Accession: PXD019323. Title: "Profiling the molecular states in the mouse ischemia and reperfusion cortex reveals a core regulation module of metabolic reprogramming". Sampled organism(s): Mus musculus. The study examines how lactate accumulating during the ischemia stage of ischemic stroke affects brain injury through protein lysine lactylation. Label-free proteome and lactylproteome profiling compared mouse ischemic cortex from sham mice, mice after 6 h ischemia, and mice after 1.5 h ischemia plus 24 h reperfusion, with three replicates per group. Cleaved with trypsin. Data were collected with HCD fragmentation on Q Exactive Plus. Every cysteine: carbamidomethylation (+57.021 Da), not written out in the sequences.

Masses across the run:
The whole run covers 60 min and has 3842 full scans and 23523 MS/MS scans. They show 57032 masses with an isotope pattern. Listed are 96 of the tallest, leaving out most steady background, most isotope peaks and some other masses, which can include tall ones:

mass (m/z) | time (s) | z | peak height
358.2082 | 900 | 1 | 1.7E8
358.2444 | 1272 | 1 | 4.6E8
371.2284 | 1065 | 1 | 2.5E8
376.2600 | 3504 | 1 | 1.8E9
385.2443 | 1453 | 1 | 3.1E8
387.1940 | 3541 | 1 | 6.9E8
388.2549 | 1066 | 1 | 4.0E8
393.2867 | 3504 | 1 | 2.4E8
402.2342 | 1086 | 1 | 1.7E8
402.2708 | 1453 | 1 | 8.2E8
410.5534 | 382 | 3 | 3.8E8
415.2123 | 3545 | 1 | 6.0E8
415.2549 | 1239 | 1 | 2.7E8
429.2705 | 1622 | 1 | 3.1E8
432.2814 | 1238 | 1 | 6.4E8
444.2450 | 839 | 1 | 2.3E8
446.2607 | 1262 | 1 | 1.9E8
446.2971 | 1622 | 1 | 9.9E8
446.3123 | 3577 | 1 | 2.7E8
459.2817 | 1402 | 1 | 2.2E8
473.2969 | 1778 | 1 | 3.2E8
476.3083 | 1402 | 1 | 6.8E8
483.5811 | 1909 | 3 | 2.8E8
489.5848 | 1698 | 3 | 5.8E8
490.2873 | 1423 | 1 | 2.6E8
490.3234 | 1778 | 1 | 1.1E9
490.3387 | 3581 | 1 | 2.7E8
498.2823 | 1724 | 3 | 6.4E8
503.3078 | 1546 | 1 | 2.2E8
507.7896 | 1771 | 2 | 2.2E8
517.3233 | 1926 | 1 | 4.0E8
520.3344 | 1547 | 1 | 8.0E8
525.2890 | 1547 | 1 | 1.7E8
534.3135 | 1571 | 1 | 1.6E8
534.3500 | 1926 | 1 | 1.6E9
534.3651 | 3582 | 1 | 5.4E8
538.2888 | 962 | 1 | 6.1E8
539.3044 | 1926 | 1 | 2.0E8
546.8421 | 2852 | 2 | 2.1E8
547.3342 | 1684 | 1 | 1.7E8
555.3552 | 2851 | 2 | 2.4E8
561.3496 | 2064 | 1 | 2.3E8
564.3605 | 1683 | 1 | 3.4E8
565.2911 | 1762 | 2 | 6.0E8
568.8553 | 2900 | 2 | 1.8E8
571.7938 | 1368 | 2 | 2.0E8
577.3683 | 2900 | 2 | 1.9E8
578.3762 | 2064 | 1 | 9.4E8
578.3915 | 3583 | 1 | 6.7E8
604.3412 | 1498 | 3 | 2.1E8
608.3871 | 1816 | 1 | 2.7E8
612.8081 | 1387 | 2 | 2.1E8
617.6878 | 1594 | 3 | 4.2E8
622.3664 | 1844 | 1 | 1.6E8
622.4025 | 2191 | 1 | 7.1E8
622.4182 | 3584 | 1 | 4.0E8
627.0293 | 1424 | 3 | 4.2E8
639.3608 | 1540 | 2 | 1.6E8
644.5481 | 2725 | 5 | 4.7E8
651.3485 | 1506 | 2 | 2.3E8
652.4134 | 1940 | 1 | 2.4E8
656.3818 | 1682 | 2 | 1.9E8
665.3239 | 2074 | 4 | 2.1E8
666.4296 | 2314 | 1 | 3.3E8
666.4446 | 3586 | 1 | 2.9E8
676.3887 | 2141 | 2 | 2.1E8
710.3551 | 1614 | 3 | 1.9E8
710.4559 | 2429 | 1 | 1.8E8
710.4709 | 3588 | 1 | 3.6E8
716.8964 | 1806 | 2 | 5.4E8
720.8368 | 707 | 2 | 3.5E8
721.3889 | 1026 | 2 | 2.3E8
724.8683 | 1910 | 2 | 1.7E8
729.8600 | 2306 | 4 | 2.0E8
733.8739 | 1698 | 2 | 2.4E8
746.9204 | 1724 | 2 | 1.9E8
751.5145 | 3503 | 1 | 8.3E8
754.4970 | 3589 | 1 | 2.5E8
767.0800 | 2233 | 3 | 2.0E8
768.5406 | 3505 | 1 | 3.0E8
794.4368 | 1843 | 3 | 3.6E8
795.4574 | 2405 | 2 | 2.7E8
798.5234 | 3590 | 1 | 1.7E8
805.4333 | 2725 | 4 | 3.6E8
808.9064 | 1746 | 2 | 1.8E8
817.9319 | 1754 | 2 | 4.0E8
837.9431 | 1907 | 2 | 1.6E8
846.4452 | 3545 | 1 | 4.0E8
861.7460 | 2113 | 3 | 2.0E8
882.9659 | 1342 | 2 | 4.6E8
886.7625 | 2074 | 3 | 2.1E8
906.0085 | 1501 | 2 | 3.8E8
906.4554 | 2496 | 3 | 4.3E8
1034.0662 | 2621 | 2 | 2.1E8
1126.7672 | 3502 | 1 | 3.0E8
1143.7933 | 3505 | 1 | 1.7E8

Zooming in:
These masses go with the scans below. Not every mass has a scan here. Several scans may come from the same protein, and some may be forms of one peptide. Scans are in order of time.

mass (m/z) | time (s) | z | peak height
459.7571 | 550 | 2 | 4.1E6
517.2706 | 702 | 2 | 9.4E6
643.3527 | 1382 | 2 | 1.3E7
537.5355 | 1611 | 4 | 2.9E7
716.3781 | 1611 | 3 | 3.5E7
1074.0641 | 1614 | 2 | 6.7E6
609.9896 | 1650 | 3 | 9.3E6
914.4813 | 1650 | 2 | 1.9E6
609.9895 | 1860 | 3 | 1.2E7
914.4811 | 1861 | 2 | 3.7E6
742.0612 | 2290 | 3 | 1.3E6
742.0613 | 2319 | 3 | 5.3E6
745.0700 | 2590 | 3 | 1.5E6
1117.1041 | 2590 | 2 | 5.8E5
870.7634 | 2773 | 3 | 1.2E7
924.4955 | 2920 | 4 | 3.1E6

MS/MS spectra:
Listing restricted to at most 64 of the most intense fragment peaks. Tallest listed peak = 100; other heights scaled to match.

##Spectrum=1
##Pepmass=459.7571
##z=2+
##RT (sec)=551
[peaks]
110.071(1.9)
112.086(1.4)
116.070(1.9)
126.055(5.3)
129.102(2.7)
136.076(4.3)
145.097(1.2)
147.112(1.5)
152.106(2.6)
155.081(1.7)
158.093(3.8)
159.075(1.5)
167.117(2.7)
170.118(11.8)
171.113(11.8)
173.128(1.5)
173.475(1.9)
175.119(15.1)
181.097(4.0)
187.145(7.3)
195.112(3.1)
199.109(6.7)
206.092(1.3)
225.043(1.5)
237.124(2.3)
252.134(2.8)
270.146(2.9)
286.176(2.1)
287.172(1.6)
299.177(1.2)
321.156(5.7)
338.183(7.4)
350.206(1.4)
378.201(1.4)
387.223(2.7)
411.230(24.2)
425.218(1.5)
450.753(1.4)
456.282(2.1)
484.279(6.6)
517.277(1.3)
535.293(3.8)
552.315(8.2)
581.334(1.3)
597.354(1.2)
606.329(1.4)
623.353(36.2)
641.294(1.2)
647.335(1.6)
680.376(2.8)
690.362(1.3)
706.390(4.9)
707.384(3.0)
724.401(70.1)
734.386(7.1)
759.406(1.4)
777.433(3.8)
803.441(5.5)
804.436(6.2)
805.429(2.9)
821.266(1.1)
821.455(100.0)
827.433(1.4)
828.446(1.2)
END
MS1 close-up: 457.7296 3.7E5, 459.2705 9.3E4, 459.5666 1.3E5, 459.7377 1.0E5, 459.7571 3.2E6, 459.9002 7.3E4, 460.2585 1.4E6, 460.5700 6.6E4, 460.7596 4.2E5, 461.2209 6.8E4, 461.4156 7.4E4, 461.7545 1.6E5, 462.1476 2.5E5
Marked peaks:
y(1) 175.119
y(2) 338.183
y(3) 552.315
y(4) 623.353
y(5) 724.401
y(6) 821.455
y(6)^2 411.230
b(2) 195.112
b(5) 581.334
y(1)-NH3 158.093
y(2)-NH3 321.156
y(3)-NH3 535.293
y(4)-NH3 606.329
y(5)-H2O 706.390
y(6)-H2O 803.441
a(2) 167.117
p-H2O^2 450.753
PT-CO internal 171.113
PT-H2O internal 181.097
PT internal 199.109
PTA-H2O internal 252.134
PTA internal 270.146
AK[hydroxyisobutyryl] internal 286.176
K[hydroxyisobutyryl]Y-CO internal 350.206
K[hydroxyisobutyryl]Y internal 378.201
TAK[hydroxyisobutyryl] internal 387.223
PTAK[hydroxyisobutyryl] internal 484.279
imm R-NH3 112.086
imm Y 136.076
Top candidate: PPTAK[hydroxyisobutyryl]YR
Probability: 90%

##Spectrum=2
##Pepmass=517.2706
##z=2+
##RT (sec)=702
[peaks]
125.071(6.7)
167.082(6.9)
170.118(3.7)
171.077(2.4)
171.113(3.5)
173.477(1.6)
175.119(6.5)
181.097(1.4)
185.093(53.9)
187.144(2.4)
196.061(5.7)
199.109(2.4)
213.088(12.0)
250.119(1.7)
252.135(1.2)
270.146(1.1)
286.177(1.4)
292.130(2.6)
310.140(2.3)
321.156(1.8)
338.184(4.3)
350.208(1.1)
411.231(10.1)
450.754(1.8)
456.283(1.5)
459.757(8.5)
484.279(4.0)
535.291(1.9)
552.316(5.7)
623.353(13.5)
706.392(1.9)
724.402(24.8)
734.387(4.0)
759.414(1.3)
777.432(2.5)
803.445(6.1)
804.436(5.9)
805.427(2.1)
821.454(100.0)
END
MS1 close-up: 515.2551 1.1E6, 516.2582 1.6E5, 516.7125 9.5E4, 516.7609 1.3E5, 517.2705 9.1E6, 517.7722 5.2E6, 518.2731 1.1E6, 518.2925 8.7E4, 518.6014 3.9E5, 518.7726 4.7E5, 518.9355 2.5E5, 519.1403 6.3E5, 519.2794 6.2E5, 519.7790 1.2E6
Against scan 1, this peptide measures about 115.03 Da heavier. The peaks in common include that scan's y(1), y(2), y(3), y(4), y(5), y(6) and y(6)^2. Shifted by that mass: that scan's b(2) to 310.140 (b(3) here).
Marked peaks:
y(1) 175.119
y(2) 338.184
y(3) 552.316
y(4) 623.353
y(5) 724.402
y(6) 821.454
y(6)^2 411.231
y(7)^2 459.757
b(2) 213.088
b(3) 310.140
y(2)-NH3 321.156
y(3)-NH3 535.291
y(5)-H2O 706.392
y(6)-H2O 803.445
y(7)-H2O^2 450.754
b(3)-H2O 292.130
a(2) 185.093
PT-CO internal 171.113
PT-H2O internal 181.097
PT internal 199.109
PTA-H2O internal 252.135
PTA internal 270.146
AK[hydroxyisobutyryl] internal 286.177
PTAK[hydroxyisobutyryl] internal 484.279
Top candidate: DPPTAK[hydroxyisobutyryl]YR
Probability: 90%

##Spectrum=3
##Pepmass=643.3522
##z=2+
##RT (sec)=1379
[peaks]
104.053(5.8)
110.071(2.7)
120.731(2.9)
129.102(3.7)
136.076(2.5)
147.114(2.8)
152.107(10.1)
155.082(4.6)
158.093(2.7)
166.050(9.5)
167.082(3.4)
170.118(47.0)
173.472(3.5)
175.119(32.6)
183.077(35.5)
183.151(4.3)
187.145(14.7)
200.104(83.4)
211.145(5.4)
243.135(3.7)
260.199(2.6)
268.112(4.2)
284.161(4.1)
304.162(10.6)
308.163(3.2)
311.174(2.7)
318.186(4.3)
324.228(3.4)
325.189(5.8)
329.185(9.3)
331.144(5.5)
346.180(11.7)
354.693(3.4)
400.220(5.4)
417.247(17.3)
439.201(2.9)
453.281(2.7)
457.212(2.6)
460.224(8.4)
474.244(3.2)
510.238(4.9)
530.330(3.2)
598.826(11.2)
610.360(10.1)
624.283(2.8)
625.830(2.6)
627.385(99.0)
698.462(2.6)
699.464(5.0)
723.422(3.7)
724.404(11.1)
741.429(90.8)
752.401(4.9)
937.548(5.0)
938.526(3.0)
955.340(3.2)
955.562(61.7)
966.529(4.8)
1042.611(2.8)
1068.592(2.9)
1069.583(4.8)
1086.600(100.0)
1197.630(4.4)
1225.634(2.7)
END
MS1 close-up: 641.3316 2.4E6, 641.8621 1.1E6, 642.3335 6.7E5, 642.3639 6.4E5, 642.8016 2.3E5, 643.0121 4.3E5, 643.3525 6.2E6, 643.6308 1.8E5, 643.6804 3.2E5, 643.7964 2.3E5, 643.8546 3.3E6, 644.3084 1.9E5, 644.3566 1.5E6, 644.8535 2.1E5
Marked peaks:
y(1) 175.119
y(2) 304.162
y(3) 417.247
y(4) 530.330
y(5) 627.385
y(6) 741.429
y(7) 955.562
y(8) 1086.600
b(2) 200.104
b(3) 331.144
y(1)-NH3 158.093
y(3)-NH3 400.220
y(5)-NH3 610.360
y(6)-H2O 723.422
y(6)-NH3 724.404
y(7)-H2O 937.548
y(7)-NH3 938.526
y(8)-H2O 1068.592
y(8)-NH3 1069.583
y(9)-NH3 1197.630
y(9)-H2O^2 598.826
b(2)-NH3 183.077
PI-CO internal 183.151
PI internal 211.145
LE internal 243.135
MK[hydroxyisobutyryl]-CO internal 318.186
PIL internal 324.228
NPI internal 325.189
K[hydroxyisobutyryl]N internal 329.185
MK[hydroxyisobutyryl] internal 346.180
MK[hydroxyisobutyryl]N internal 460.224
imm M 104.053
Top candidate: AQMK[hydroxyisobutyryl]NPILER
Probability: 90%

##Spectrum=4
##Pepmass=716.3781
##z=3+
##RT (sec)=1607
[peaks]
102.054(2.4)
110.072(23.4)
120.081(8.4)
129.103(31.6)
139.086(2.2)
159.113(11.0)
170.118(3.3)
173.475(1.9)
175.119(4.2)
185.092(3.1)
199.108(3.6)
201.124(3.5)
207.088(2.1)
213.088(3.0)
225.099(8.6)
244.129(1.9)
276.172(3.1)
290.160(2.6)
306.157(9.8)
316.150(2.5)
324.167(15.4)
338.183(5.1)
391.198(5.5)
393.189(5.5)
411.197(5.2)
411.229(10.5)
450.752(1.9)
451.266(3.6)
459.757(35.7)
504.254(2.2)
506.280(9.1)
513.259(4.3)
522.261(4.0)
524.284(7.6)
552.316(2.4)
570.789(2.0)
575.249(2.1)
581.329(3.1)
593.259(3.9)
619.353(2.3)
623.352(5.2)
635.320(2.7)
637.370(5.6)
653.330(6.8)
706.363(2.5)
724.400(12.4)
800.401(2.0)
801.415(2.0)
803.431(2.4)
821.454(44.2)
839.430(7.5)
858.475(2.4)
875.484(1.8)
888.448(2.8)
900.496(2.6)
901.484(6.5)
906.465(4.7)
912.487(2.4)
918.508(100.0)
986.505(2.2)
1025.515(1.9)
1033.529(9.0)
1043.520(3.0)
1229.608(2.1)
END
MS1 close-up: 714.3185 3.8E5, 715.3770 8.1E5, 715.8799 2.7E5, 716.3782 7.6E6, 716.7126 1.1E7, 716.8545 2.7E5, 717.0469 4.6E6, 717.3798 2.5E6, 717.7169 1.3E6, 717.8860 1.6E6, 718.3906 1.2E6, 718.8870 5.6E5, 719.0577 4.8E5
Against scan 2, this peptide measures about 1113.59 Da heavier. Recurring here: that scan's y(1), y(2), y(3), y(4), y(6), y(6)^2 and y(7)^2.
Marked peaks:
y(1) 175.119
y(2) 338.183
y(3) 552.316
y(4) 623.352
y(6) 821.454
y(6)^2 411.229
y(7) 918.508
y(7)^2 459.757
y(8) 1033.529
y(15)^2 912.487
b(3) 324.167
b(4) 411.197
b(5) 524.284
b(6) 637.370
b(7) 724.400
b(8) 839.430
b(9) 986.505
b(11) 1229.608
y(7)-H2O 900.496
y(7)-NH3 901.484
y(7)-H2O^2 450.752
b(3)-H2O 306.157
b(4)-H2O 393.189
b(6)-H2O 619.353
a(2) 159.113
DP-CO internal 185.092
PT internal 199.108
SL internal 201.124
HS-H2O internal 207.088
DP internal 213.088
HS internal 225.099
KD internal 244.129
FK internal 276.172
ISD internal 316.150
DFK internal 391.198
HSLI internal 451.266
PPTAK[hydroxyisobutyryl] internal 581.329
imm H 110.072
imm F 120.081
Top candidate: SVHSLISDFKDPPTAK[hydroxyisobutyryl]YR
Probability: 90%

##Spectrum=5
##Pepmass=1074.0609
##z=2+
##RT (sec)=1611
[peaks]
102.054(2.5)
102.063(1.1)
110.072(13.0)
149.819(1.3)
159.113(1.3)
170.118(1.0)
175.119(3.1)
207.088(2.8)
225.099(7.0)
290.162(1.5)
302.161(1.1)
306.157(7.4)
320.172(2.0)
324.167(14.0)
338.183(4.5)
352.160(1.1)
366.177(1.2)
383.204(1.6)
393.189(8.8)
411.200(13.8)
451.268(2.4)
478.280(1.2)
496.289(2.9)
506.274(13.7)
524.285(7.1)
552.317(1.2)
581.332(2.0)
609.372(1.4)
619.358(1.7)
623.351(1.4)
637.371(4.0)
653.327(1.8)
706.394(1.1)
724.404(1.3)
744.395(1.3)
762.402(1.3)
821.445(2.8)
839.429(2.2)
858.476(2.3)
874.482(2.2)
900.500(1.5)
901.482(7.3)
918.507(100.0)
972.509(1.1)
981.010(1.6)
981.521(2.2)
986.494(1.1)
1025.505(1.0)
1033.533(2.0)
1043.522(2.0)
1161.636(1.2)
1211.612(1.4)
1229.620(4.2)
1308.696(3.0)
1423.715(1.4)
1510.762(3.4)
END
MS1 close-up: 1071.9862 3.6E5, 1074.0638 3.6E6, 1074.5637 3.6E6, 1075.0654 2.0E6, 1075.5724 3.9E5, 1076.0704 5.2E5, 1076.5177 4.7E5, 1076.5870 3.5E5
Same neutral mass as scan 4, in a different charge state and at about the same time. The peaks in common include scan 4's b(11), y(1), y(2), y(3), y(4), y(6), y(7) and y(8).
Marked peaks:
y(1) 175.119
y(2) 338.183
y(3) 552.317
y(4) 623.351
y(6) 821.445
y(7) 918.507
y(8) 1033.533
y(9) 1161.636
y(10) 1308.696
y(12) 1510.762
y(16)^2 981.010
b(3) 324.167
b(4) 411.200
b(5) 524.285
b(6) 637.371
b(7) 724.404
b(8) 839.429
b(9) 986.494
b(11) 1229.620
b(13) 1423.715
y(2)-H2O 320.172
y(7)-H2O 900.500
y(7)-NH3 901.482
y(16)-NH3^2 972.509
b(3)-H2O 306.157
b(4)-H2O 393.189
b(5)-H2O 506.274
b(6)-H2O 619.358
b(7)-H2O 706.394
b(11)-H2O 1211.612
a(2) 159.113
a(4) 383.204
a(5) 496.289
a(6) 609.372
HS-H2O internal 207.088
HS internal 225.099
HSLI internal 451.268
PPTAK[hydroxyisobutyryl] internal 581.332
PPTAK[hydroxyisobutyryl]Y internal 744.395
imm H 110.072
Top candidate: SVHSLISDFKDPPTAK[hydroxyisobutyryl]YR
Probability: 90%

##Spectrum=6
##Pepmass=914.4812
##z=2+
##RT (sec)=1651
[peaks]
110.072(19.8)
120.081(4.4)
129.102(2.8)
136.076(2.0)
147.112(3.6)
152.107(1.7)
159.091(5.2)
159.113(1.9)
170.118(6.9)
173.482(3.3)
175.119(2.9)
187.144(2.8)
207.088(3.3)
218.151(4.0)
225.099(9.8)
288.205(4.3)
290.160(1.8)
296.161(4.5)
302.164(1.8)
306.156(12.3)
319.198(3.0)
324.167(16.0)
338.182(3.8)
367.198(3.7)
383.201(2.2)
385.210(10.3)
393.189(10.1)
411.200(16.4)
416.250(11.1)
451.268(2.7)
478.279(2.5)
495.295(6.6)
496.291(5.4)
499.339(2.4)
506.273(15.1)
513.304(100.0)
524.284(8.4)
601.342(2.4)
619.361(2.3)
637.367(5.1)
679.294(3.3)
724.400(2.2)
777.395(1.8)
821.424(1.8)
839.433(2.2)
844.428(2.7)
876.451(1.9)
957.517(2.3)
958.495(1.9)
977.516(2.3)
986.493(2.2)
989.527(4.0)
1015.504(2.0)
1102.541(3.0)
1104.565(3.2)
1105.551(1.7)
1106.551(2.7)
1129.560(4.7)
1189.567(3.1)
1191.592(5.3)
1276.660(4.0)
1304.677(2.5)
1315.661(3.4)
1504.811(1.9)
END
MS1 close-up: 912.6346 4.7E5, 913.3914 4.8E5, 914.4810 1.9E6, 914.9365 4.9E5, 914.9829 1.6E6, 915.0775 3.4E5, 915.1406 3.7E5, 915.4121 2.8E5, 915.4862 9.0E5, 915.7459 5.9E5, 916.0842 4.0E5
Against scan 5, this peptide measures about 319.16 Da lighter. Recurring here: scan 5's b(3), b(4), b(5), b(6), b(7), b(8) and b(9). Shifted by that mass, divided by the ion's charge: that scan's y(10) to 989.527 (y(8) here), y(12) to 1191.592 (y(10) here), y(16)^2 to 821.424 (y(14)^2 here).
Marked peaks:
y(1) 147.112
y(2) 218.151
y(3) 319.198
y(4) 416.250
y(5) 513.304
y(8) 989.527
y(9) 1104.565
y(10) 1191.592
y(11) 1304.677
y(13) 1504.811
y(14)^2 821.424
b(3) 324.167
b(4) 411.200
b(5) 524.284
b(6) 637.367
b(7) 724.400
b(8) 839.433
b(9) 986.493
b(11) 1315.661
y(1)-H2O 129.102
y(5)-H2O 495.295
b(3)-H2O 306.156
b(4)-H2O 393.189
b(5)-H2O 506.273
b(6)-H2O 619.361
a(2) 159.113
a(5) 496.291
a(9) 958.495
HS-H2O internal 207.088
HS internal 225.099
PPT internal 296.161
HSL internal 338.182
PPTA internal 367.198
HSLI internal 451.268
imm H 110.072
imm F 120.081
Top candidate: SVHSLISDFK[hydroxyisobutyryl]DPPTAK
Probability: 90%

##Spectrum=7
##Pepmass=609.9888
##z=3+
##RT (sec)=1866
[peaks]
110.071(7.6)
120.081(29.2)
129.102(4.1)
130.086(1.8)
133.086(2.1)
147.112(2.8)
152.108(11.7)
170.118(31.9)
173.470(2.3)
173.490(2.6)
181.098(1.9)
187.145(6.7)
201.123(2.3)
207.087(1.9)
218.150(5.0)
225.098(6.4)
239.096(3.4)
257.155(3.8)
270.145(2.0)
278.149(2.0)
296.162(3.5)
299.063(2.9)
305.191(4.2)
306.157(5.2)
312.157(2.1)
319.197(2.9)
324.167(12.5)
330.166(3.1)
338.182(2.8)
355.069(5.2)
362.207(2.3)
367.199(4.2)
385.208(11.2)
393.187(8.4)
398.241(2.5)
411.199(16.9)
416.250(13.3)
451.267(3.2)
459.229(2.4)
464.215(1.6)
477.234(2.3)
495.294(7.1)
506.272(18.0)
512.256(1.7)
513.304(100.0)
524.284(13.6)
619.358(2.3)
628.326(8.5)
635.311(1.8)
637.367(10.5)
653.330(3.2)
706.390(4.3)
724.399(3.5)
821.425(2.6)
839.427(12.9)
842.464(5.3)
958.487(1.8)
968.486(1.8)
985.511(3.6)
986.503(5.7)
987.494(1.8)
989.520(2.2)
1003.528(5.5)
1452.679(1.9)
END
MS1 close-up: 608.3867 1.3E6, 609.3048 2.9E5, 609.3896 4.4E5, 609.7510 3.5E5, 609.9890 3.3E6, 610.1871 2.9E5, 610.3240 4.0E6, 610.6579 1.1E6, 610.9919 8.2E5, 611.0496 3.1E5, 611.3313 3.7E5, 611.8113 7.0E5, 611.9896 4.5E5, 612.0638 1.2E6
The same neutral mass as scan 6, in a different charge state, but 4 min later. Recurring here: scan 6's b(9), y(1), y(2), y(3), y(4), y(5), y(8) and y(14)^2.
Marked peaks:
y(1) 147.112
y(2) 218.150
y(3) 319.197
y(4) 416.250
y(5) 513.304
y(5)^2 257.155
y(6) 628.326
y(7) 842.464
y(8) 989.520
y(14)^2 821.425
b(3) 324.167
b(4) 411.199
b(5) 524.284
b(6) 637.367
b(7) 724.399
b(8) 839.427
b(9) 986.503
y(1)-H2O 129.102
y(1)-NH3 130.086
y(2)-NH3 201.123
y(4)-H2O 398.241
y(5)-H2O 495.294
b(3)-H2O 306.157
b(4)-H2O 393.187
b(5)-H2O 506.272
b(6)-H2O 619.358
b(7)-H2O 706.390
b(9)-H2O 968.486
HS-H2O internal 207.087
HS internal 225.098
PTA internal 270.145
PPT-H2O internal 278.149
PPT internal 296.162
K[hydroxyisobutyryl]D internal 330.166
HSL internal 338.182
FK[hydroxyisobutyryl] internal 362.207
PPTA internal 367.199
HSLI internal 451.267
DFK[hydroxyisobutyryl] internal 477.234
imm H 110.071
imm F 120.081
Top candidate: SVHSLISDFK[hydroxyisobutyryl]DPPTAK
Probability: 90%

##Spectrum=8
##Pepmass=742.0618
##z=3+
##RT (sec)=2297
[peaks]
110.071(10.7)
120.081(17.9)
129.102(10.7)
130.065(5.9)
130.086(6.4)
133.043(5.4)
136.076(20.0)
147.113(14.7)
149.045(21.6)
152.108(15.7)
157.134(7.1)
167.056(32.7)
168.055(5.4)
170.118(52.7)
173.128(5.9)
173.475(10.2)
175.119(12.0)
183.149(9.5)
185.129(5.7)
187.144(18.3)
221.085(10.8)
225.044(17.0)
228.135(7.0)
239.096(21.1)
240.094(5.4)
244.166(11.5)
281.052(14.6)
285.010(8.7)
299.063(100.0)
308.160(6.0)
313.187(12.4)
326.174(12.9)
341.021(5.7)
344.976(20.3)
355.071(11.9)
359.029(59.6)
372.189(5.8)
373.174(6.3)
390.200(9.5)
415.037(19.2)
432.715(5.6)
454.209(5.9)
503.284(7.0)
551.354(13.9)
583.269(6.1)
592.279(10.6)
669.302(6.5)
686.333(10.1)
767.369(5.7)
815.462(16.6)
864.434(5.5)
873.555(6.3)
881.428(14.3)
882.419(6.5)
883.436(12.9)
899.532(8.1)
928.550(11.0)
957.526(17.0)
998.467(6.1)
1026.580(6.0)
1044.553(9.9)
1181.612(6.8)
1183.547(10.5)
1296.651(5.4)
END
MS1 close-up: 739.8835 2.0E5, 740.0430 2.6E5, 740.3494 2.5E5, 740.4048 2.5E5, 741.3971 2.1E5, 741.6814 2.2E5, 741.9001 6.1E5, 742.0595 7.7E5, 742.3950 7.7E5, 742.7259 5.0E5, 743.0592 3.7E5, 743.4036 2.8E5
Marked peaks:
y(1) 147.113
y(3) 390.200
y(4) 503.284
y(7) 815.462
y(8) 928.550
b(5) 669.302
b(6) 883.436
b(7) 998.467
b(9) 1183.547
b(9)^2 592.279
y(1)-H2O 129.102
y(1)-NH3 130.086
y(3)-H2O 372.189
y(3)-NH3 373.174
b(9)-H2O^2 583.269
imm Y 136.076
Top candidate: YRGEYK[hydroxyisobutyryl]DNALLAQLIQDK
Probability: 90%

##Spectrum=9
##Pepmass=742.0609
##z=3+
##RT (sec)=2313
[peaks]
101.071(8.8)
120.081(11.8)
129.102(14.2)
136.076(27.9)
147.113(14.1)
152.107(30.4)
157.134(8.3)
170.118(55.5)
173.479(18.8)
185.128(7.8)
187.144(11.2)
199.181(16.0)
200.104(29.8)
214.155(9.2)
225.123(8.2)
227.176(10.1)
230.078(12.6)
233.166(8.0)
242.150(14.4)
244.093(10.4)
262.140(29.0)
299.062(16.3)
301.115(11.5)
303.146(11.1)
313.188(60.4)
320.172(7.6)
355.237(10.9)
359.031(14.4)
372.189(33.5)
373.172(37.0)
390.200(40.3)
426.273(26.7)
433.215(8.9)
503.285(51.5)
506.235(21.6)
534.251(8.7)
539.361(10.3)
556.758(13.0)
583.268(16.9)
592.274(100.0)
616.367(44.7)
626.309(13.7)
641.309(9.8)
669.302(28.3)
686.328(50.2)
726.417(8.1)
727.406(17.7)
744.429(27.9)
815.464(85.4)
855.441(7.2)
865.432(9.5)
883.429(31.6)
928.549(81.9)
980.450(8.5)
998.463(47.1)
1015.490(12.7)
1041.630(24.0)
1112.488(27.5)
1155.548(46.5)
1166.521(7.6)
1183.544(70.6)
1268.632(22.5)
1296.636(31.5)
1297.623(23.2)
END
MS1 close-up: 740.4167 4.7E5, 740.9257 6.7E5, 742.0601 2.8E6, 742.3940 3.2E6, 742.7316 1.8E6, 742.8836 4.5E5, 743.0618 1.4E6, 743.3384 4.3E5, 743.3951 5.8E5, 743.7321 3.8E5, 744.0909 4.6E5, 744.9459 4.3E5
Same precursor as scan 8 and at about the same time. The peaks in common include scan 8's b(7), b(9), b(9)^2, y(1), y(3), y(4), y(7) and y(8).
Marked peaks:
y(1) 147.113
y(2) 262.140
y(3) 390.200
y(4) 503.285
y(5) 616.367
y(6) 744.429
y(7) 815.464
y(8) 928.549
y(9) 1041.630
b(2) 320.172
b(4) 506.235
b(5) 669.302
b(6) 883.429
b(7) 998.463
b(8) 1112.488
b(8)^2 556.758
b(9) 1183.544
b(9)^2 592.274
b(10) 1296.636
y(1)-H2O 129.102
y(3)-H2O 372.189
y(3)-NH3 373.172
y(6)-H2O 726.417
y(6)-NH3 727.406
b(2)-NH3 303.146
b(6)-H2O 865.432
b(6)-H2O^2 433.215
b(7)-H2O 980.450
b(9)-NH3 1166.521
b(9)-H2O^2 583.268
a(5) 641.309
a(6) 855.441
a(9) 1155.548
a(10) 1268.632
AL-CO internal 157.134
AL internal 185.128
LL-CO internal 199.181
AQ internal 200.104
QL-CO internal 214.155
LL internal 227.176
DN internal 230.078
QL internal 242.150
QD internal 244.093
DNA internal 301.115
LAQ internal 313.188
QLI internal 355.237
LLAQ internal 426.273
imm Q 101.071
imm Y 136.076
Top candidate: YRGEYK[hydroxyisobutyryl]DNALLAQLIQDK
Probability: 90%

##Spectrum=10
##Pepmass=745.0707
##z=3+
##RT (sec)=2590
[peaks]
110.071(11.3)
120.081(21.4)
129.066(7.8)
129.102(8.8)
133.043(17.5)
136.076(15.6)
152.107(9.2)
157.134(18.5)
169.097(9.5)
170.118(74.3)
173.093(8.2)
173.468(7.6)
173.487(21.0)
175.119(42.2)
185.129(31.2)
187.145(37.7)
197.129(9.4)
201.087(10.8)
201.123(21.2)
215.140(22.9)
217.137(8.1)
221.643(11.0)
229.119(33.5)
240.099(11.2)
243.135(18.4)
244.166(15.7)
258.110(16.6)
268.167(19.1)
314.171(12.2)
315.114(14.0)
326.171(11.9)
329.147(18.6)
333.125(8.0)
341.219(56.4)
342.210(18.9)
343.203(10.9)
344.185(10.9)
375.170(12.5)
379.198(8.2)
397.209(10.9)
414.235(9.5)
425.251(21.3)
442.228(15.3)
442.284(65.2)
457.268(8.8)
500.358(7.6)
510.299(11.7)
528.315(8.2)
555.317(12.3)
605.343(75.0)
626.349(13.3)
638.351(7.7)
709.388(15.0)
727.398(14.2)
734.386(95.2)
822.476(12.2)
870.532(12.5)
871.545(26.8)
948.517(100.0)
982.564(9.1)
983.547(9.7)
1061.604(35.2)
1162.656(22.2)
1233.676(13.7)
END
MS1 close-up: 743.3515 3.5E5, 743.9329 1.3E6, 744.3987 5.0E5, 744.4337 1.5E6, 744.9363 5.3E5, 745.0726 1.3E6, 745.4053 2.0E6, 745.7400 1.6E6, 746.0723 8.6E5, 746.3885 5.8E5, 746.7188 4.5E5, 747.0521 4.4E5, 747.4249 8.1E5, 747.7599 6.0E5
Marked peaks:
y(1) 175.119
y(4) 442.284
y(4)^2 221.643
y(5) 605.343
y(6) 734.386
y(7) 948.517
y(8) 1061.604
y(9) 1162.656
y(10) 1233.676
b(2) 185.129
b(3) 314.171
b(4) 442.228
b(5) 555.317
b(6) 626.349
b(7) 727.398
y(4)-NH3 425.251
b(7)-H2O 709.388
b(8)-H2O 822.476
a(2) 157.134
a(4) 414.235
PA internal 169.097
AT internal 173.093
TL-CO internal 187.145
TL-H2O internal 197.129
AE internal 201.087
TL internal 215.140
EQ-H2O internal 240.099
EQ internal 258.110
PAV internal 268.167
CAT-H2O internal 315.114
K[hydroxyisobutyryl]E-H2O internal 326.171
AEQ internal 329.147
CAT internal 333.125
K[hydroxyisobutyryl]E internal 344.185
TLC internal 375.170
LK[hydroxyisobutyryl]E internal 457.268
imm C(cam) 133.043
imm Y 136.076
Top candidate: LAEQIATLCATLK[hydroxyisobutyryl]EYPAVR
Probability: 90%

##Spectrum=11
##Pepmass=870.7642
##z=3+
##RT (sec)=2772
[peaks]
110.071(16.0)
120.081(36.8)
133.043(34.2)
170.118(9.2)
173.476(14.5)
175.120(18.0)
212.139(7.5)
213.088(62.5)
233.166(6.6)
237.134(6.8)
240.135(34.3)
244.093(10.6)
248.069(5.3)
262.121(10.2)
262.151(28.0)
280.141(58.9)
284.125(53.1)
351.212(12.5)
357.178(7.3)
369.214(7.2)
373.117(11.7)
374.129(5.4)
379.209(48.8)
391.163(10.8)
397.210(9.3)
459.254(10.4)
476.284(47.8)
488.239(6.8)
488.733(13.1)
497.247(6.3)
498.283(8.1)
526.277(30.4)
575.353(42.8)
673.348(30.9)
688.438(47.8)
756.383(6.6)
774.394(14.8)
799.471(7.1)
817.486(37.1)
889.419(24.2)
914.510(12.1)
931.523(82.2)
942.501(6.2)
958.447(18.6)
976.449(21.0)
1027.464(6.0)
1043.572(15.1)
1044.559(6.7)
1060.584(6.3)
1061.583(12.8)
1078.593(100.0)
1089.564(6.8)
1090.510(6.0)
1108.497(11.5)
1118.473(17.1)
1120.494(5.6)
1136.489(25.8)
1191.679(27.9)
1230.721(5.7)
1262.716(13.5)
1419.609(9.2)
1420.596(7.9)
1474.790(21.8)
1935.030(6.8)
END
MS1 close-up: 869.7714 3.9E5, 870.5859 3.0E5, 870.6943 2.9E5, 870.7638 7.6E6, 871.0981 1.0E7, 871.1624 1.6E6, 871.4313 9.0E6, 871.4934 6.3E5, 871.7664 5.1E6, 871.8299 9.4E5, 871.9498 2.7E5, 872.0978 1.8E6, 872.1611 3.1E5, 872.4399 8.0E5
Marked peaks:
y(1) 175.120
y(2) 262.151
y(3) 476.284
y(4) 575.353
y(5) 688.438
y(6) 817.486
y(7) 931.523
y(8) 1078.593
y(9) 1191.679
y(10) 1262.716
y(12) 1474.790
b(3) 280.141
b(4) 379.209
b(5) 526.277
b(6) 673.348
b(7) 774.394
b(8) 889.419
b(9) 976.449
b(9)^2 488.733
b(10) 1136.489
b(13) 1419.609
y(3)-NH3 459.254
y(6)-H2O 799.471
y(8)-H2O 1060.584
b(7)-H2O 756.383
b(9)-H2O 958.447
b(10)-H2O 1118.473
a(4) 351.212
a(5) 498.283
a(10) 1108.497
PD internal 213.088
HV internal 237.134
NE internal 244.093
SC internal 248.069
FN internal 262.121
PDA internal 284.125
NEL internal 357.178
CPD internal 373.117
FNE internal 391.163
PDAL internal 397.210
imm H 110.071
imm F 120.081
imm C(cam) 133.043
Top candidate: AAHVFFTDSCPDALFNELVK[hydroxyisobutyryl]SR
Probability: 90%

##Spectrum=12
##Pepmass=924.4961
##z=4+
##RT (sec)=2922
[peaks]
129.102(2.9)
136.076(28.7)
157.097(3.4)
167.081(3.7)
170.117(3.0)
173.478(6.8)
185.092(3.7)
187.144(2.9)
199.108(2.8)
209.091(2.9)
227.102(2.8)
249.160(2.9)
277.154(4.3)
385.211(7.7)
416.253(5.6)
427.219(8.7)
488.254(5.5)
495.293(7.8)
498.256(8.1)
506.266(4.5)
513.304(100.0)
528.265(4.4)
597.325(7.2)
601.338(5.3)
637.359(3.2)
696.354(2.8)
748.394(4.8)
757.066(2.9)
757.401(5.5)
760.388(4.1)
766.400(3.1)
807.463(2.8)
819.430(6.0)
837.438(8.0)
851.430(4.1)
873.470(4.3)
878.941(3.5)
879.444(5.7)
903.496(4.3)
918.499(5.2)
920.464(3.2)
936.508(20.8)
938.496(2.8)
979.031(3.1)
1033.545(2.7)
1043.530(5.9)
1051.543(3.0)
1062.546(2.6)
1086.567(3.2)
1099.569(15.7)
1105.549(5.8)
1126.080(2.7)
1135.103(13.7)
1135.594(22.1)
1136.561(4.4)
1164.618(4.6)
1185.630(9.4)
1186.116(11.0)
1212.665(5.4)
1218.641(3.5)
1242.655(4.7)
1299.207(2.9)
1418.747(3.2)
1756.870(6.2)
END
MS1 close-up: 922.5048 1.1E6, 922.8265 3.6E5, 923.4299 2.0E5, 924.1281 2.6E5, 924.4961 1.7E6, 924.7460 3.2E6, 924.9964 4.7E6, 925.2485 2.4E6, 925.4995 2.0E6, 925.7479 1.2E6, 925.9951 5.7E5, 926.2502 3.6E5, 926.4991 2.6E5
Marked peaks:
y(4) 416.253
y(5) 513.304
y(8) 903.496
y(10) 1105.549
y(11) 1218.641
y(13) 1418.747
y(19)^2 1086.567
y(20)^2 1135.103
y(20)^3 757.066
y(21)^2 1185.630
b(2) 227.102
b(6) 637.359
b(7) 766.400
b(8) 837.438
b(9) 936.508
b(10) 1099.569
b(11) 1212.665
y(1)-H2O 129.102
y(5)-H2O 495.293
y(20)-H2O^2 1126.080
b(2)-H2O 209.091
b(5)-H2O 506.266
b(7)-H2O 748.394
b(8)-H2O 819.430
b(9)-H2O 918.499
a(2) 199.108
PS-CO internal 157.097
PS-H2O internal 167.081
PS internal 185.092
YL-CO internal 249.160
YL internal 277.154
PSLE internal 427.219
FKDP internal 488.254
PSLEA internal 498.256
PSEK[hydroxyisobutyryl] internal 528.265
PSLEAV internal 597.325
imm Y 136.076
y(20)^3+i 757.401
Top candidate: EPLPSLEAVYLITPSEK[hydroxyisobutyryl]SVHSLISDFKDPPTAK
Probability: 75%

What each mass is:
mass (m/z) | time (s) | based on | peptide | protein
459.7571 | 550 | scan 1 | PPTAK[hydroxyisobutyryl]YR | Stxbp1
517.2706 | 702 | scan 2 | DPPTAK[hydroxyisobutyryl]YR | Stxbp1
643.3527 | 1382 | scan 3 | AQMK[hydroxyisobutyryl]NPILER | Stxbp1
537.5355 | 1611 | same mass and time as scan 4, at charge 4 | SVHSLISDFKDPPTAK[hydroxyisobutyryl]YR | Stxbp1
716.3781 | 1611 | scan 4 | SVHSLISDFKDPPTAK[hydroxyisobutyryl]YR | Stxbp1
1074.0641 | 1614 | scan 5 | SVHSLISDFKDPPTAK[hydroxyisobutyryl]YR | Stxbp1
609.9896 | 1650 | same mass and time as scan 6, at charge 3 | SVHSLISDFK[hydroxyisobutyryl]DPPTAK | Stxbp1
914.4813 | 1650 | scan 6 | SVHSLISDFK[hydroxyisobutyryl]DPPTAK | Stxbp1
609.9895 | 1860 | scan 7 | SVHSLISDFK[hydroxyisobutyryl]DPPTAK | Stxbp1
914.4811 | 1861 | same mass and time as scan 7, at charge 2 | SVHSLISDFK[hydroxyisobutyryl]DPPTAK | Stxbp1
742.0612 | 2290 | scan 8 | YRGEYK[hydroxyisobutyryl]DNALLAQLIQDK | Stxbp1
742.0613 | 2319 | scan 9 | YRGEYK[hydroxyisobutyryl]DNALLAQLIQDK | Stxbp1
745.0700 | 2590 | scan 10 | LAEQIATLCATLK[hydroxyisobutyryl]EYPAVR | Stxbp1
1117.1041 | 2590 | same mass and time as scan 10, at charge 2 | LAEQIATLCATLK[hydroxyisobutyryl]EYPAVR | Stxbp1
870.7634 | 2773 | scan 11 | AAHVFFTDSCPDALFNELVK[hydroxyisobutyryl]SR | Stxbp1
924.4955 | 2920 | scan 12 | EPLPSLEAVYLITPSEK[hydroxyisobutyryl]SVHSLISDFKDPPTAK (uncertain) | Stxbp1, if the peptide is right

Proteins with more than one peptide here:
- Scans 1, 2, 3, 4, 5, 6, 7, 8, 9, 10 and 11: 8 peptides of Syntaxin-binding protein 1 (Stxbp1, O08599). These scans cover residues 83-122 and 162-208 of its 594 residues. Scan 12 may belong here too.